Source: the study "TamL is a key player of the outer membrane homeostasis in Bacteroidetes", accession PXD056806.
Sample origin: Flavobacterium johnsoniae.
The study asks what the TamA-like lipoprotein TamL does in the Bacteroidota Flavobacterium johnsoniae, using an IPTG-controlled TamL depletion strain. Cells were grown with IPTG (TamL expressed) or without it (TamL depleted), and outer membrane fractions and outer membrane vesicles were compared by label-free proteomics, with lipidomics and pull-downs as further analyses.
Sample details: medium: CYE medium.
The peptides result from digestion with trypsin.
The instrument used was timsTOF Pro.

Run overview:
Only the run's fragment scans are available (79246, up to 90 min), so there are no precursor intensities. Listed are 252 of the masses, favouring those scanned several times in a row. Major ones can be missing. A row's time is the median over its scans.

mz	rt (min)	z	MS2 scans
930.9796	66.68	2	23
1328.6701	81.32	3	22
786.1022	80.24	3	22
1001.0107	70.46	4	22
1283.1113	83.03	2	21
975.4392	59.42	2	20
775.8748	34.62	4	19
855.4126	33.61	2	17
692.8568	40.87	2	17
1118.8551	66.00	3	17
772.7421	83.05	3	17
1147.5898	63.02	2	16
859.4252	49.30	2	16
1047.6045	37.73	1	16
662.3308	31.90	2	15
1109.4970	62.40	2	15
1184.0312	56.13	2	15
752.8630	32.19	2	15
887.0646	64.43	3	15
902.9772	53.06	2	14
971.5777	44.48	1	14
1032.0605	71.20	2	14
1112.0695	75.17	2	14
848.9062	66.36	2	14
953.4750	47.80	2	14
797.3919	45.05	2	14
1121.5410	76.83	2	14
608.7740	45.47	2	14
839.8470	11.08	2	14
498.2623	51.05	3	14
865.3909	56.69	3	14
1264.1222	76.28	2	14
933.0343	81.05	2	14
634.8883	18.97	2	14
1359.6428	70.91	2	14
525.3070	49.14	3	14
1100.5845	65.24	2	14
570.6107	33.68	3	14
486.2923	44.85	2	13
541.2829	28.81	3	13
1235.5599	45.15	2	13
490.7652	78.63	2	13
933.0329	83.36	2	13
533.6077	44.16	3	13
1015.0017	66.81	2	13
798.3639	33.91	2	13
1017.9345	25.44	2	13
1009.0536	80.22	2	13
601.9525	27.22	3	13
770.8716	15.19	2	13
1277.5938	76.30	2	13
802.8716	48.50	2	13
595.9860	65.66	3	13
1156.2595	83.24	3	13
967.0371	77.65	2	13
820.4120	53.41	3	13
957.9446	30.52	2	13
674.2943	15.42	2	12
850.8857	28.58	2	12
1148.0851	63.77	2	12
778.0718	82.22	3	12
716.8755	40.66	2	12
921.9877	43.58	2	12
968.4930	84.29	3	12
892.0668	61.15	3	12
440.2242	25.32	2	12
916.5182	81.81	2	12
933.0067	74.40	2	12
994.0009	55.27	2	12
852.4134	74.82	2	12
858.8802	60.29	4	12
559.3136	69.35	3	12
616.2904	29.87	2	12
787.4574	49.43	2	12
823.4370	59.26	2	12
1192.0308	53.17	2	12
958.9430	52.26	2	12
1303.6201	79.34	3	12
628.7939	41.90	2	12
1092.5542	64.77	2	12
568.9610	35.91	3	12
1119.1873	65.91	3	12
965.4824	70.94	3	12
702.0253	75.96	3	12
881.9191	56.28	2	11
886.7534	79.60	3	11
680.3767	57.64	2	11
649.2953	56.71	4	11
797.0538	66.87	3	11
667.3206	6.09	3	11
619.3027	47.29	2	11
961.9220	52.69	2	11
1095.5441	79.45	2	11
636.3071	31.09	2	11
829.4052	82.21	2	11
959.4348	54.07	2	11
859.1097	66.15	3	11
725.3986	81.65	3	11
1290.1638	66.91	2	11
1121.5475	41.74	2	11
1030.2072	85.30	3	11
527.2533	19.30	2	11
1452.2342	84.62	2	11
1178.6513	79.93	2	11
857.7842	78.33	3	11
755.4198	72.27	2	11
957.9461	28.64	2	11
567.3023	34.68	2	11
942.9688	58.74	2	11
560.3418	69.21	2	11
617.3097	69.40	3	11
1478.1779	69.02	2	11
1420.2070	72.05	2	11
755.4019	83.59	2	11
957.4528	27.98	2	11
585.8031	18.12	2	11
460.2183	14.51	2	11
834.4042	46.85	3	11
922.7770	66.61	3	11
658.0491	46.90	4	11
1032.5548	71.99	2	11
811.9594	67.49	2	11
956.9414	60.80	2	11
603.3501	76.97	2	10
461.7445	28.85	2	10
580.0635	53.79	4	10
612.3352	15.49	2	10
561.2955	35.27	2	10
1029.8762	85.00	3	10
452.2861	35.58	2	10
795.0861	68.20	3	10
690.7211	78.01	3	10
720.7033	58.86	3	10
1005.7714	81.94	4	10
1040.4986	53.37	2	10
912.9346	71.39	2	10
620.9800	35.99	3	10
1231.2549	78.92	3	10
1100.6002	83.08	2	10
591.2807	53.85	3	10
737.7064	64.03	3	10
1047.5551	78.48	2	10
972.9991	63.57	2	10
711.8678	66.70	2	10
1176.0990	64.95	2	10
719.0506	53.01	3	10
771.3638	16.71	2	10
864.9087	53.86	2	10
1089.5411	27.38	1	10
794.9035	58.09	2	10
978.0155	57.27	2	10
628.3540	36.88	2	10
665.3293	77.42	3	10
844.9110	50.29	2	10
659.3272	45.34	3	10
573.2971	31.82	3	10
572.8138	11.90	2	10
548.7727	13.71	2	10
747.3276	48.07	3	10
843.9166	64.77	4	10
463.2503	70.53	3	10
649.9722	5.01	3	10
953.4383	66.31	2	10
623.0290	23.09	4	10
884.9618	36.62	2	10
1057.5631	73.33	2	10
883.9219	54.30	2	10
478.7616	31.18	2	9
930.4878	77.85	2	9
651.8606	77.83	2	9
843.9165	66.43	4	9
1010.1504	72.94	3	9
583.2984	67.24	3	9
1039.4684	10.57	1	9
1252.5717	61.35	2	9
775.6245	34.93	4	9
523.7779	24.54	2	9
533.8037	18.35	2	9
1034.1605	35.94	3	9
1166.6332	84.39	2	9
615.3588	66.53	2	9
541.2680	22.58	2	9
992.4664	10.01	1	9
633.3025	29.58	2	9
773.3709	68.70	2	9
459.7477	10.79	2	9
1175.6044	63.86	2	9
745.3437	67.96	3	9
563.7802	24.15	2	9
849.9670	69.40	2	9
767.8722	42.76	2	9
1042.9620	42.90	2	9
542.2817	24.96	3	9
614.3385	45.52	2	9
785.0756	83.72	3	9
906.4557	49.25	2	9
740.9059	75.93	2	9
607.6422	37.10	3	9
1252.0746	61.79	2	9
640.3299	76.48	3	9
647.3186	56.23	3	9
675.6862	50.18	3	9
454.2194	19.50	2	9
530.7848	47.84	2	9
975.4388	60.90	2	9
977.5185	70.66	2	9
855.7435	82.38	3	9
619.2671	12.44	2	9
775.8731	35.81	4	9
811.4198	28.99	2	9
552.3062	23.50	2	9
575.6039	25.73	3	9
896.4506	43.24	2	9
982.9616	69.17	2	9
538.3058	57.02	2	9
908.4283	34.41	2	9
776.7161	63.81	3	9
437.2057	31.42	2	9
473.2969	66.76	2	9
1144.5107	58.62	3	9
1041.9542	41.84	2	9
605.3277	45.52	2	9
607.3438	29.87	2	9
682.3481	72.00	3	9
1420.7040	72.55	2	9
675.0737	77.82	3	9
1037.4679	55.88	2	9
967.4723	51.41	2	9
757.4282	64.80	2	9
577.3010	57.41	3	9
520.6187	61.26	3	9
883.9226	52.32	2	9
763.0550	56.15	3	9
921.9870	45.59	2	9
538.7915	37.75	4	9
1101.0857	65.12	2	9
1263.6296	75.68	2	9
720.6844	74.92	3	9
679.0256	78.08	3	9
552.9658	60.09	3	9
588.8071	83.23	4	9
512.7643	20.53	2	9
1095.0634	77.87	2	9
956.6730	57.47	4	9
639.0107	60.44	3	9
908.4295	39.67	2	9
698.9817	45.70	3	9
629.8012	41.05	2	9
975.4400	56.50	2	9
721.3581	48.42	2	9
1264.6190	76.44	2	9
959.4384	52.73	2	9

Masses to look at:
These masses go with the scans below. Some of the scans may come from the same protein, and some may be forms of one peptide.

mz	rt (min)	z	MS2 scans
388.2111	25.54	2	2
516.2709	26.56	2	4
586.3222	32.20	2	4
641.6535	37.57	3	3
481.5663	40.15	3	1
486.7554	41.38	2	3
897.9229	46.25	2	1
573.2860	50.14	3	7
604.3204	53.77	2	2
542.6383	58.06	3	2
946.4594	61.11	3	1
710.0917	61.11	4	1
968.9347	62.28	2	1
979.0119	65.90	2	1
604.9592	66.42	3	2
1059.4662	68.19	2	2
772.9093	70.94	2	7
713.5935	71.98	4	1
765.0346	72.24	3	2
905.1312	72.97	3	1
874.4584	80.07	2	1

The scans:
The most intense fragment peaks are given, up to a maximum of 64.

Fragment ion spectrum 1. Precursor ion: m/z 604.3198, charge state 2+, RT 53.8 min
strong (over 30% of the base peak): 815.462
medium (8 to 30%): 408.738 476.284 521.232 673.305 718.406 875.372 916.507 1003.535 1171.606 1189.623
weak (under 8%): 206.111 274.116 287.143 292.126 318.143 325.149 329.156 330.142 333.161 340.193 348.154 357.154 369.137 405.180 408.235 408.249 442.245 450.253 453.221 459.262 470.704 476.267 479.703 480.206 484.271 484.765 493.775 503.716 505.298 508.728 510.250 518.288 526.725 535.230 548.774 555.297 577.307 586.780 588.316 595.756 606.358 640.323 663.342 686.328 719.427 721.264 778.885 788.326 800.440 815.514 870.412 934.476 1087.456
Peak identities:
274.116,b3-H2O
292.126,b3
408.235,y7^2
450.253,y8-NH3^2
459.262,y4-NH3
476.284,y4
718.406,y6
815.462,y7
916.507,y8
1003.535,y9
What it could be:
1. GFSTPLEVTTR, 0.99
Protein: Glutamate--tRNA ligase (gltX, A5FL73)

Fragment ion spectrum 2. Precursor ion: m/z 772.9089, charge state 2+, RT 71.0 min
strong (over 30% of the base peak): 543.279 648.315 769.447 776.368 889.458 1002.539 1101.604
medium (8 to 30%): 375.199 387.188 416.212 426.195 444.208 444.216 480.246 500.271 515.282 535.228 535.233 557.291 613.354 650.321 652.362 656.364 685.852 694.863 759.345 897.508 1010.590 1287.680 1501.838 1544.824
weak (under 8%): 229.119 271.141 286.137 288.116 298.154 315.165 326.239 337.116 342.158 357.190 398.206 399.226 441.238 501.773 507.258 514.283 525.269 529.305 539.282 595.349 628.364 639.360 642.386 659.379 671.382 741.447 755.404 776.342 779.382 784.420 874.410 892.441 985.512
Peak identities:
229.119,int EV
315.165,b4
357.190,y3-H2O
375.199,y3
387.188,int VTGE
399.226,int GEVL
416.212,a5
426.195,b5-H2O
444.208,b5
501.773,y8^2
515.282,a6
525.269,b6-H2O
535.228,y4
543.279,b6
628.364,a7
648.315,y5
656.364,b7
685.852,y12-H2O^2
694.863,y12^2
741.447,a8
759.345,y6-NH3
769.447,b8
776.368,y6
889.458,y7
897.508,b9
985.512,y8-NH3
1002.539,y8
1010.590,b10
1101.604,y9
1287.680,y11
What it could be:
1. GVTGEVLLQLC[Carbamidomethyl]EAR, 0.99
Protein: Small ribosomal subunit protein uS4 (rpsD, A5FN16)

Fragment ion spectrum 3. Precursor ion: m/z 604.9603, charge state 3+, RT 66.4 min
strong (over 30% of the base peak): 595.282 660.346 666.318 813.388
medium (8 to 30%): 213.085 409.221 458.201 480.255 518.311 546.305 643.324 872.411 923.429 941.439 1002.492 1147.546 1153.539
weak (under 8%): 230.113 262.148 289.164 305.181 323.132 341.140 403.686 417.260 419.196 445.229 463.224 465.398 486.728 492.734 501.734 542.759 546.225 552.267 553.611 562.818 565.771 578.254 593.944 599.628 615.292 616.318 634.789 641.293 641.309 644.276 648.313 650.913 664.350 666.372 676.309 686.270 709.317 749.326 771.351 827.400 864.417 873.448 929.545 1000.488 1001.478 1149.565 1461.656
Peak identities:
213.085,int PD
262.148,y2
409.221,y3
417.260,b3
463.224,y4-NH3
480.255,y4
518.311,a4
546.305,b4
565.771,b9-NH3^2
578.254,y5-NH3
595.282,y5
643.324,b5-NH3
648.313,y6-H2O
660.346,b5
666.318,y6
813.388,y7
872.411,b7
923.429,y8-H2O
941.439,y8
1000.488,b8
1147.546,b9
1153.539,y10
What it could be:
1. RFLENPDQFADAFSR, 0.99
Protein: Catalase-peroxidase (katG, A5FD11)

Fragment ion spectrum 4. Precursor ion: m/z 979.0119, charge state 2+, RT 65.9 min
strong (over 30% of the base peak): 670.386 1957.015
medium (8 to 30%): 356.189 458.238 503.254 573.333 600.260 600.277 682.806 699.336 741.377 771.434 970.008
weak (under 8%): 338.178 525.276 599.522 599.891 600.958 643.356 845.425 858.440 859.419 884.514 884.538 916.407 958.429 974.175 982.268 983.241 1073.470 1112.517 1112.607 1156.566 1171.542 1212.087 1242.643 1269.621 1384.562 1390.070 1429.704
Peak identities:
338.178,b3-H2O
356.189,b3
503.254,b4
573.333,y5
600.277,b5-NH3
670.386,y6
699.336,b6-NH3
771.434,y7
845.425,b7
858.440,y15^2
884.514,y8
970.008,prec-H2O^2
1112.607,y10
1269.621,b11-H2O
1957.015,prec
What it could be:
1. QINFNVENNITPQALNK, 0.99
Protein: UvrABC system protein B (uvrB, A5FHX1)

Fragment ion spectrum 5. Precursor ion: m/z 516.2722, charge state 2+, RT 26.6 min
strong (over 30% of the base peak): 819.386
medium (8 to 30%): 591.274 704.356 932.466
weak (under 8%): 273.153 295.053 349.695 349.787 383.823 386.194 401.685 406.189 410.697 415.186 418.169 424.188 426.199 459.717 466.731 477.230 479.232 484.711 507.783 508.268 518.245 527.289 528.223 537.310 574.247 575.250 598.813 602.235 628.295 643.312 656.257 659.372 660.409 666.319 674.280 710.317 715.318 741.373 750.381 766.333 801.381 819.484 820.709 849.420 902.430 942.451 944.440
Peak identities:
273.153,y3-H2O
401.685,y8-NH3^2
406.189,y4
466.731,y9^2
477.230,y5
537.310,b5-H2O
574.247,y6-NH3
591.274,y6
704.356,y7
741.373,b7
801.381,y8-H2O
819.386,y8
932.466,y9
What it could be:
1. VLDINADGSK, 0.99
Protein: Catalase-peroxidase (katG, A5FD11)

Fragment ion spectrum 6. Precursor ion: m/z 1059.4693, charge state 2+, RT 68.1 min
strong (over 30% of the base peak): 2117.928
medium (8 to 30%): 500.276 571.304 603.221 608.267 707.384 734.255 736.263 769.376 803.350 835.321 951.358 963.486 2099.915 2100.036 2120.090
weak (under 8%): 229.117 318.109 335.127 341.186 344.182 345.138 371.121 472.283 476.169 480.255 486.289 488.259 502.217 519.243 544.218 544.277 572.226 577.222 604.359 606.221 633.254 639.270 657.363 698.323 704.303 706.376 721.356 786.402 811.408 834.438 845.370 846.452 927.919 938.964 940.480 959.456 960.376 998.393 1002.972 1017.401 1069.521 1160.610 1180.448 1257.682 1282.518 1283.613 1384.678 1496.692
Peak identities:
318.109,b3
486.289,y4
706.376,y6
734.255,b7
835.321,b8
927.919,y17-NH3^2
940.480,y8
1069.521,y9
1283.613,y11
1384.678,y12
1496.692,y13-NH3
2117.928,prec
What it could be:
1. MDASAEETDVESFGYLEPK, 0.90
Protein: Catalase-peroxidase (katG, A5FD11)
Probably mixed in: IETGVANTGDPVEIIGM[Oxidation]GAEK, 2+, precursor 1059.02. Ions: b3 344.182, b6 571.304, y6 608.267, y7 721.356, b8 786.402, y8 834.438, y9 963.486

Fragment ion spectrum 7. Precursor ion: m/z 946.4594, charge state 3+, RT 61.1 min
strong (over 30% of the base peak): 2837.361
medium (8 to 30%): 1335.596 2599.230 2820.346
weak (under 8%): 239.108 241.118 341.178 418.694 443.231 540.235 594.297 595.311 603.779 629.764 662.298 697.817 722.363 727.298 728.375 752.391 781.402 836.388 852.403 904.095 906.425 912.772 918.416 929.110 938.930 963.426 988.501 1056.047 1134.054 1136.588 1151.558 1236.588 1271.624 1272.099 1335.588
Peak identities:
594.297,y5
603.779,b12^2
722.363,y6
727.298,b8
912.772,y26^3
963.426,b10
1056.047,y19^2
1271.624,y24^2
1335.596,b13
2599.230,y25
2837.361,prec
What it could be:
1. THGAASSDHVDKEPEAAGLELQGFGWK, 0.90
Protein: Catalase-peroxidase (katG, A5FD11)

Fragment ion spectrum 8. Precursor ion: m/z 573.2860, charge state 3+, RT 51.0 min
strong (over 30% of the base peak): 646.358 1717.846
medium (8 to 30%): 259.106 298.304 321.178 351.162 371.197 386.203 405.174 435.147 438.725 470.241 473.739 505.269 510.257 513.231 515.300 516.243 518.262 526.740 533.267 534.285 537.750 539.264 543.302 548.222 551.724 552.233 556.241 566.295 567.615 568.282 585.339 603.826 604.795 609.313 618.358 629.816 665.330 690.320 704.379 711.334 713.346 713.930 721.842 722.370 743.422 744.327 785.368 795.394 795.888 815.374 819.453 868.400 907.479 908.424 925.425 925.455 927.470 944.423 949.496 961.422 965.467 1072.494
Peak identities:
405.174,int FGEA
435.147,int FGDD
510.257,y4
516.243,b5-NH3
533.267,b5
567.615,prec-NH3^3
604.795,b11^2
618.358,a6
646.358,b6
713.346,b13-NH3^2
721.842,b13^2
868.400,y7
925.425,y8
965.467,b9
1072.494,y9
What it could be:
1. KFGEAIFGDDKSFEK, 0.99
Protein: Small ribosomal subunit protein uS4 (rpsD, A5FN16)

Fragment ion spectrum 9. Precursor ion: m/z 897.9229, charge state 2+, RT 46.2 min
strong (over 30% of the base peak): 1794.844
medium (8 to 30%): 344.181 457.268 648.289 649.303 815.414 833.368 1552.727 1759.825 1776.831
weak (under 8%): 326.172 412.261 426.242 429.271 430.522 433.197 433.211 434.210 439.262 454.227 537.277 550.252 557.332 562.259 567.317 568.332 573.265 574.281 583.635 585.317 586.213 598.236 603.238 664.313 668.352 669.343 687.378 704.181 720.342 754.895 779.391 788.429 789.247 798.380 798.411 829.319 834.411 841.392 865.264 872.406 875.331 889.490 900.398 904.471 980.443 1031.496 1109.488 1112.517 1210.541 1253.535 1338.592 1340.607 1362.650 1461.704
Peak identities:
326.172,b3-H2O
344.181,b3
429.271,a4
433.211,y4
439.262,b4-H2O
457.268,b4
557.332,a5
567.317,b5-H2O
585.317,b5
648.289,y6
668.352,b6-H2O
669.343,b6-NH3
798.380,b7-NH3
815.414,b7
833.368,y8
841.392,y15^2
980.443,y9
1109.488,y10
1210.541,y11
1338.592,y12
1362.650,b12
1552.727,y14
1794.844,prec
What it could be:
1. LETIQTEFNASQNDGK, 0.90
Protein: Catalase-peroxidase (katG, A5FD11)

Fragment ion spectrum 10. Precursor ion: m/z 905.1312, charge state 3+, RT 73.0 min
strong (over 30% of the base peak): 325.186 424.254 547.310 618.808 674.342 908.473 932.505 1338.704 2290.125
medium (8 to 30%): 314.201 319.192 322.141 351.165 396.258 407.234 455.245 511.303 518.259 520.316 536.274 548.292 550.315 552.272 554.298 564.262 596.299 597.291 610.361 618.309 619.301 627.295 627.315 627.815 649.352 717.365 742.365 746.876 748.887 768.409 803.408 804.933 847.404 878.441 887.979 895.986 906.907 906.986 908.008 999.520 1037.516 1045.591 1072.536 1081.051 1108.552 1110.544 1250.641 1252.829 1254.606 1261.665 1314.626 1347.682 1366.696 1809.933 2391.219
Peak identities:
325.186,b3
396.258,a4
407.234,b4-NH3
424.254,b4
536.274,b5-NH3
618.309,b11-H2O^2
618.808,b11-NH3^2
627.315,b11^2
627.815,b11^2 iso1
674.342,y13^2
803.408,b15^2
878.441,y17^2
908.473,y8
999.520,y19^2
1037.516,y9
1072.536,y20-NH3^2
1081.051,y20^2
1108.552,y10
1250.641,y12
1338.704,a12
1347.682,y13
1366.696,b12
2290.125,y21
What it could be:
1. NPLVEYELGHTLPAAAEPETAYLSK, 0.90
Protein: UvrABC system protein B (uvrB, A5FHX1)
Probably mixed in: SLIYATDINATVLDTAK, 2+, precursor 904.98. Ions: y5 547.310, b6 649.352, y9 932.505, y10 1045.591, y12 1261.665

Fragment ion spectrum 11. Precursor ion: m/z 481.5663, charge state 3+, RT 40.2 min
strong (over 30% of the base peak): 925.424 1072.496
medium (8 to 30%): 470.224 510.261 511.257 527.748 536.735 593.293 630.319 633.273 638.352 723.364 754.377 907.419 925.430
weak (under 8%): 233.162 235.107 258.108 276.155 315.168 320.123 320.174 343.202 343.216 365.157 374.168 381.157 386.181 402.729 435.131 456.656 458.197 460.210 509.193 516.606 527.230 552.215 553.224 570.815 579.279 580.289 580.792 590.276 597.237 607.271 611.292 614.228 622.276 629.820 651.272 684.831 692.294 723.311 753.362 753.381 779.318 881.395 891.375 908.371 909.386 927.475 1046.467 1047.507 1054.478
Relative to scan 8, the neutral mass is about 275.16 Da lighter. Shared peaks include scan 8's y4, y8 and y9. Shifted by that mass: scan 8's b5 to 258.108 (b3 here).
Peak identities:
235.107,int SF
258.108,b3
276.155,y2
320.123,int FGD
510.261,y4
527.748,y9-H2O^2
593.293,y10^2
638.352,y5
684.831,y12-NH3^2
753.381,y6
907.419,y8-H2O
925.424,y8
1054.478,y9-H2O
1072.496,y9
What it could be:
1. GEAIFGDDKSFEK, 0.99
Protein: Small ribosomal subunit protein uS4 (rpsD, A5FN16)

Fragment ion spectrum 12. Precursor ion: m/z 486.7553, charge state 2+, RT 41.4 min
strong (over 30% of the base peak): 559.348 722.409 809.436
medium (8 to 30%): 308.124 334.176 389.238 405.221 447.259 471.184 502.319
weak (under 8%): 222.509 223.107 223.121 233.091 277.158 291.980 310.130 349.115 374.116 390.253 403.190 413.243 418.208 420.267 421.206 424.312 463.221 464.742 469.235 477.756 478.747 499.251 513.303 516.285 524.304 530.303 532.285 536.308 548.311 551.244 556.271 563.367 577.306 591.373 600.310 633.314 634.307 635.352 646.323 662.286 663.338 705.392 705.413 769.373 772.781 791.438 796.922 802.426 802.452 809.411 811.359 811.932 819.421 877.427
Peak identities:
223.107,a2
233.091,b2-H2O
308.124,int SYG
334.176,int YGI
389.238,y3
405.221,y7^2
421.206,int SYGI
447.259,int YGIL
471.184,b4
477.756,prec-H2O^2
502.319,y4
559.348,y5
705.392,y6-NH3
722.409,y6
791.438,y7-H2O
809.436,y7
What it could be:
1. YSYGILEK, 0.99
Protein: Small ribosomal subunit protein uS4 (rpsD, A5FN16)

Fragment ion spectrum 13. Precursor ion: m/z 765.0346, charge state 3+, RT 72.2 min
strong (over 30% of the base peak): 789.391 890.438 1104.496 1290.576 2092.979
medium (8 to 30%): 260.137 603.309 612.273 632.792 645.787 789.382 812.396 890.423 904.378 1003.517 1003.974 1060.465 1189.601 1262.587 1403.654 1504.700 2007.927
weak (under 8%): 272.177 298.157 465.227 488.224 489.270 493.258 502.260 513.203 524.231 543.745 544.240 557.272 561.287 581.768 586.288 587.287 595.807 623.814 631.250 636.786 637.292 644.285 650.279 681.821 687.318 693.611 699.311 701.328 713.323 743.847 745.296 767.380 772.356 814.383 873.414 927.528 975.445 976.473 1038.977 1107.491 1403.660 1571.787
Peak identities:
488.224,b9^2
489.270,y4
493.258,y8-H2O^2
502.260,y8^2
543.745,b10-H2O^2
544.240,b10-NH3^2
586.288,y5-NH3
603.309,y5
636.786,b11-H2O^2
637.292,b11-H2O^2 iso1
645.787,b11^2
713.323,b7
743.847,b13-H2O^2
772.356,y6-NH3
789.391,y6
812.396,b8
873.414,y7-NH3
890.438,y7
975.445,b9
1003.517,y8
1104.496,b10
1189.601,y9
1262.587,a11
1290.576,b11
1403.660,b12
1504.700,b13
2092.979,y17
What it could be:
1. SLSNSSHVYEWITWNNDLK, 0.99
Protein: Small ribosomal subunit protein uS4 (rpsD, A5FN16)

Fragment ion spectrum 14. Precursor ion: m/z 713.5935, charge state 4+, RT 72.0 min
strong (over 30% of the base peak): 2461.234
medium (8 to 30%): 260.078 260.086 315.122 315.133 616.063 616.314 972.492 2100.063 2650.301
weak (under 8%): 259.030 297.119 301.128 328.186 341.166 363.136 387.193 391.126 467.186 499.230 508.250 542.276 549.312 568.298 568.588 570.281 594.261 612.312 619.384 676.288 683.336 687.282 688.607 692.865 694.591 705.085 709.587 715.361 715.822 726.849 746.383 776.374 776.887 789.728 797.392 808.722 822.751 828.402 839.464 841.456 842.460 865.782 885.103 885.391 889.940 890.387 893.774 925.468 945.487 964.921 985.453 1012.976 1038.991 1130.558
Peak identities:
260.086,b3
301.128,int YH
328.186,int IVD
391.126,b4
467.186,int VDDH
499.230,int PTYH
594.261,b11^2
612.312,int PTYHL
726.849,y12^2
776.374,y13^2
841.456,y7
889.940,y15^2
925.468,y16^2
972.492,y8
2100.063,y18
2461.234,y21
What it could be:
1. SDGMPTYHLANIVDDHLMETSHVIR, 0.90
Protein: Glutamate--tRNA ligase (gltX, A5FL73)

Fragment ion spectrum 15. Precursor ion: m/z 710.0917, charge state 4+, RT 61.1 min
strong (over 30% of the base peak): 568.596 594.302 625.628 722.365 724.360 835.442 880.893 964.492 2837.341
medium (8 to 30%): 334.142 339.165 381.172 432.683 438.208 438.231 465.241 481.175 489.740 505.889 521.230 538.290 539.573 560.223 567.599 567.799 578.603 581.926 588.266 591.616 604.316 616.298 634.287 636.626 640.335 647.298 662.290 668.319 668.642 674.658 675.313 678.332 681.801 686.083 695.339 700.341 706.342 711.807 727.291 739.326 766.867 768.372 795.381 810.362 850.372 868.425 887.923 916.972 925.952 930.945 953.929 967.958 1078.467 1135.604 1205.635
The same neutral mass as scan 7, in a different charge state and at about the same time. Recurring here: scan 7's b8, y5 and y6.
Peak identities:
432.683,b9^2
438.208,b5
521.230,b15^3
567.799,y10^2
568.596,b17^3
594.302,y5
668.319,b20^3
722.365,y6
727.291,b8
835.442,y7
880.893,b18^2
964.492,y8
1078.467,b11
1205.635,y11
2837.341,prec
What it could be:
1. THGAASSDHVDKEPEAAGLELQGFGWK, 0.90
Protein: Catalase-peroxidase (katG, A5FD11)

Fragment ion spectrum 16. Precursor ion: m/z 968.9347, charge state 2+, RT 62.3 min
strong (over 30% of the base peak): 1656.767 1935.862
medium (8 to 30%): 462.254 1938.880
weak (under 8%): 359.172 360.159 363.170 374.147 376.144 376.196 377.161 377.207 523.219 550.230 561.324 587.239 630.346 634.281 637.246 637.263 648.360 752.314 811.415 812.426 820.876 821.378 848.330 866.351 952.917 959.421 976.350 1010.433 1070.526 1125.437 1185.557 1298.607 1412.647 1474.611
Peak identities: nothing assigned
What it could be: no peptide assigned

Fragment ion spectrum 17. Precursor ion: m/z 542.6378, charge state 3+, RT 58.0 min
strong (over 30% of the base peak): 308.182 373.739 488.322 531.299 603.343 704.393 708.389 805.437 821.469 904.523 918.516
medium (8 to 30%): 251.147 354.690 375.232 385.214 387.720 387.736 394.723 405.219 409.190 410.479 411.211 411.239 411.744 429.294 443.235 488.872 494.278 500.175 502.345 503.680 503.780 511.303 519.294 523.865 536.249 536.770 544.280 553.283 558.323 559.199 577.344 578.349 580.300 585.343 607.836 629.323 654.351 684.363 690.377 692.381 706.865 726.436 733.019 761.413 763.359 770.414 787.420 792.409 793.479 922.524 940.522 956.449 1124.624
Peak identities:
354.690,b6^2
375.232,y3
411.239,b7^2
443.235,int LPTM
488.322,y4
503.780,b9-NH3^2
544.280,int PTMLT
577.344,b5
585.343,y5-H2O
603.343,y5
690.377,b6-H2O
704.393,y6
708.389,b6
787.420,y7-H2O
793.479,a7
805.437,y7
821.469,b7
904.523,b8-H2O
918.516,y8
922.524,b8
What it could be:
1. KHLPTMLTTDLSLR, 0.99
Protein: Catalase-peroxidase (katG, A5FD11)

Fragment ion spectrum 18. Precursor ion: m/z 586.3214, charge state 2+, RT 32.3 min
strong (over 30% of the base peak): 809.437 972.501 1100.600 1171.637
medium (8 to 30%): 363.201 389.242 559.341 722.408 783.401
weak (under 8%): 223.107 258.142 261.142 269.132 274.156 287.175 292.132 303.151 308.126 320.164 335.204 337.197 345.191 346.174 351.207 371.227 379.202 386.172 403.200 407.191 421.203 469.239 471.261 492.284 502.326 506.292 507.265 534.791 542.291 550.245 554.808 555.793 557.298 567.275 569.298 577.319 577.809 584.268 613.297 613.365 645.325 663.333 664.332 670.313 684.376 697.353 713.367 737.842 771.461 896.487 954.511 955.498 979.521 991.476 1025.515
Relative to scan 12, the neutral mass is about 199.13 Da heavier. The peaks in common include that scan's y3, y4, y5, y6 and y7. Moved by the same mass: scan 12's b4 to 670.313 (b6 here).
Peak identities:
258.142,y2-H2O
308.126,int SYG
335.204,a3
345.191,b3-H2O
346.174,b3-NH3
363.201,b3
371.227,y3-H2O
389.242,y3
502.326,y4
542.291,y9-NH3^2
559.341,y5
577.319,prec-H2O^2
577.809,prec-NH3^2
613.297,b5
670.313,b6
722.408,y6
783.401,b7
809.437,y7
896.487,b8
972.501,y8
1025.515,b9
1100.600,y9
1171.637,prec
What it could be:
1. AKYSYGILEK, 0.99
Protein: Small ribosomal subunit protein uS4 (rpsD, A5FN16)

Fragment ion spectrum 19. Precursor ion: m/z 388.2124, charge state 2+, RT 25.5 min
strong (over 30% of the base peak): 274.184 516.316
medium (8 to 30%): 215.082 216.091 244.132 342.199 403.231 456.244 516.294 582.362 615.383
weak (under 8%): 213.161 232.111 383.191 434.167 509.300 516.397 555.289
Peak identities: nothing assigned
What it could be: no peptide assigned

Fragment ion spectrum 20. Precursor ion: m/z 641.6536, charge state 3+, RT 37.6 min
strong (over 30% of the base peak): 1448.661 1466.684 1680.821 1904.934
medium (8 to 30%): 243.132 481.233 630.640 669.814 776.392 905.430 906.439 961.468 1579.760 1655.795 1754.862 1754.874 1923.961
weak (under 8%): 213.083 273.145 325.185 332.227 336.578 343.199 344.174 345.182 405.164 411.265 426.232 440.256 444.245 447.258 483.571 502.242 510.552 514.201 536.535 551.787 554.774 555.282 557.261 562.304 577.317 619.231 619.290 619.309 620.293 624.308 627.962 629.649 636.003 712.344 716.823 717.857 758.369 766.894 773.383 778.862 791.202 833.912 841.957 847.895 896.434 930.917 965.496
Compared with scan 9, this peptide measures about 128.11 Da heavier. Moved by the same mass, divided by the ion's charge: scan 9's y6 to 776.392 (y7 here), y8 to 961.468 (y9 here), y12 to 1466.684 (y13 here), y14 to 1680.821 (y15 here), y15^2 to 905.430 (y16^2 here).
Peak identities:
243.132,b2
325.185,int TIQ-H2O
332.227,y3
343.199,int TIQ
345.182,y6^2
444.245,int TIQT
447.258,y4
481.233,y9^2
554.774,y10^2
619.290,y11^2
669.814,y12^2
758.369,y7-H2O
776.392,y7
896.434,y16-H2O^2
905.430,y16^2
961.468,y9
1448.661,y13-H2O
1466.684,y13
1579.760,y14
1680.821,y15
What it could be:
1. LETIQTEFNASQNDGKK, 0.99
Protein: Catalase-peroxidase (katG, A5FD11)

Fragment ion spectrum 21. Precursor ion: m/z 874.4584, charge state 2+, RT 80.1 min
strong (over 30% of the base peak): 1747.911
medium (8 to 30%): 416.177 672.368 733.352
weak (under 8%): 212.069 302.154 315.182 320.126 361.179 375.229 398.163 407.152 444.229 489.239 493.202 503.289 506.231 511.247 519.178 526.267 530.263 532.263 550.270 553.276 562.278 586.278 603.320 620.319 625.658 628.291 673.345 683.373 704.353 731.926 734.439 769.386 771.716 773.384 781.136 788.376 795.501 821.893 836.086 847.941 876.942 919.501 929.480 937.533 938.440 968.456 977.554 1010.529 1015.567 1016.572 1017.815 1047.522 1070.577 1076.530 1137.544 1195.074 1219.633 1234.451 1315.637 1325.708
Peak identities:
315.182,y2-H2O
398.163,b4-H2O
416.177,b4
444.229,y3-H2O
511.247,b5-H2O
526.267,int PLEW
530.263,b10-NH3^2
586.278,b6
672.368,y5
683.373,int PVFPLE
733.352,b7
929.480,b9
1015.567,y8
1016.572,y8 iso1
1076.530,b10
1219.633,y10
1747.911,prec
What it could be:
1. DGDKLGFPVFPLEWK, 0.90
Protein: Glutamate--tRNA ligase (gltX, A5FL73)

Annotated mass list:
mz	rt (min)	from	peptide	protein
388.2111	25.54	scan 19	unassigned	-
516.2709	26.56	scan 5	VLDINADGSK	katG
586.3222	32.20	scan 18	AKYSYGILEK	rpsD
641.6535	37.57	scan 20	LETIQTEFNASQNDGKK	katG
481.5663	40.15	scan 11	GEAIFGDDKSFEK	rpsD
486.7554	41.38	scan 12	YSYGILEK	rpsD
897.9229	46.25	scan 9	LETIQTEFNASQNDGK	katG
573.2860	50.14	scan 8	KFGEAIFGDDKSFEK	rpsD
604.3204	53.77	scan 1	GFSTPLEVTTR	gltX
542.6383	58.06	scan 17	KHLPTMLTTDLSLR	katG
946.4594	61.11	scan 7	THGAASSDHVDKEPEAAGLELQGFGWK	katG
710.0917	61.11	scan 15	THGAASSDHVDKEPEAAGLELQGFGWK	katG
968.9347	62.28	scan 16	unassigned	-
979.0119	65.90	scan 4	QINFNVENNITPQALNK	uvrB
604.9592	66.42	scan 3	RFLENPDQFADAFSR	katG
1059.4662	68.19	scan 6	MDASAEETDVESFGYLEPK	katG
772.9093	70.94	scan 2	GVTGEVLLQLC[Carbamidomethyl]EAR	rpsD
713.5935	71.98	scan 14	SDGMPTYHLANIVDDHLMETSHVIR	gltX
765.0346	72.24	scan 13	SLSNSSHVYEWITWNNDLK	rpsD
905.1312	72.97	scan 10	NPLVEYELGHTLPAAAEPETAYLSK	uvrB
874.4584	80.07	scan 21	DGDKLGFPVFPLEWK	gltX

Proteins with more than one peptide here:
- Scans 1, 14 and 21: 3 peptides of Glutamate--tRNA ligase (gltX, A5FL73). These scans cover residues 197-221, 265-279 and 370-380 of its 501 residues.
- Scans 2, 8, 11, 12, 13 and 18: 6 peptides of Small ribosomal subunit protein uS4 (rpsD, A5FN16). These scans cover residues 14-28, 58-67, 81-94 and 155-173 of its 201 residues.
- Scans 3, 5, 6, 7, 9, 15, 17 and 20: 7 peptides of Catalase-peroxidase (katG, A5FD11). These scans cover residues 293-319, 389-402, 413-427, 537-553, 588-606 and 649-658 of its 757 residues.
- Scans 4 and 10: 2 peptides of UvrABC system protein B (uvrB, A5FHX1). These scans cover residues 573-589 and 598-622 of its 663 residues.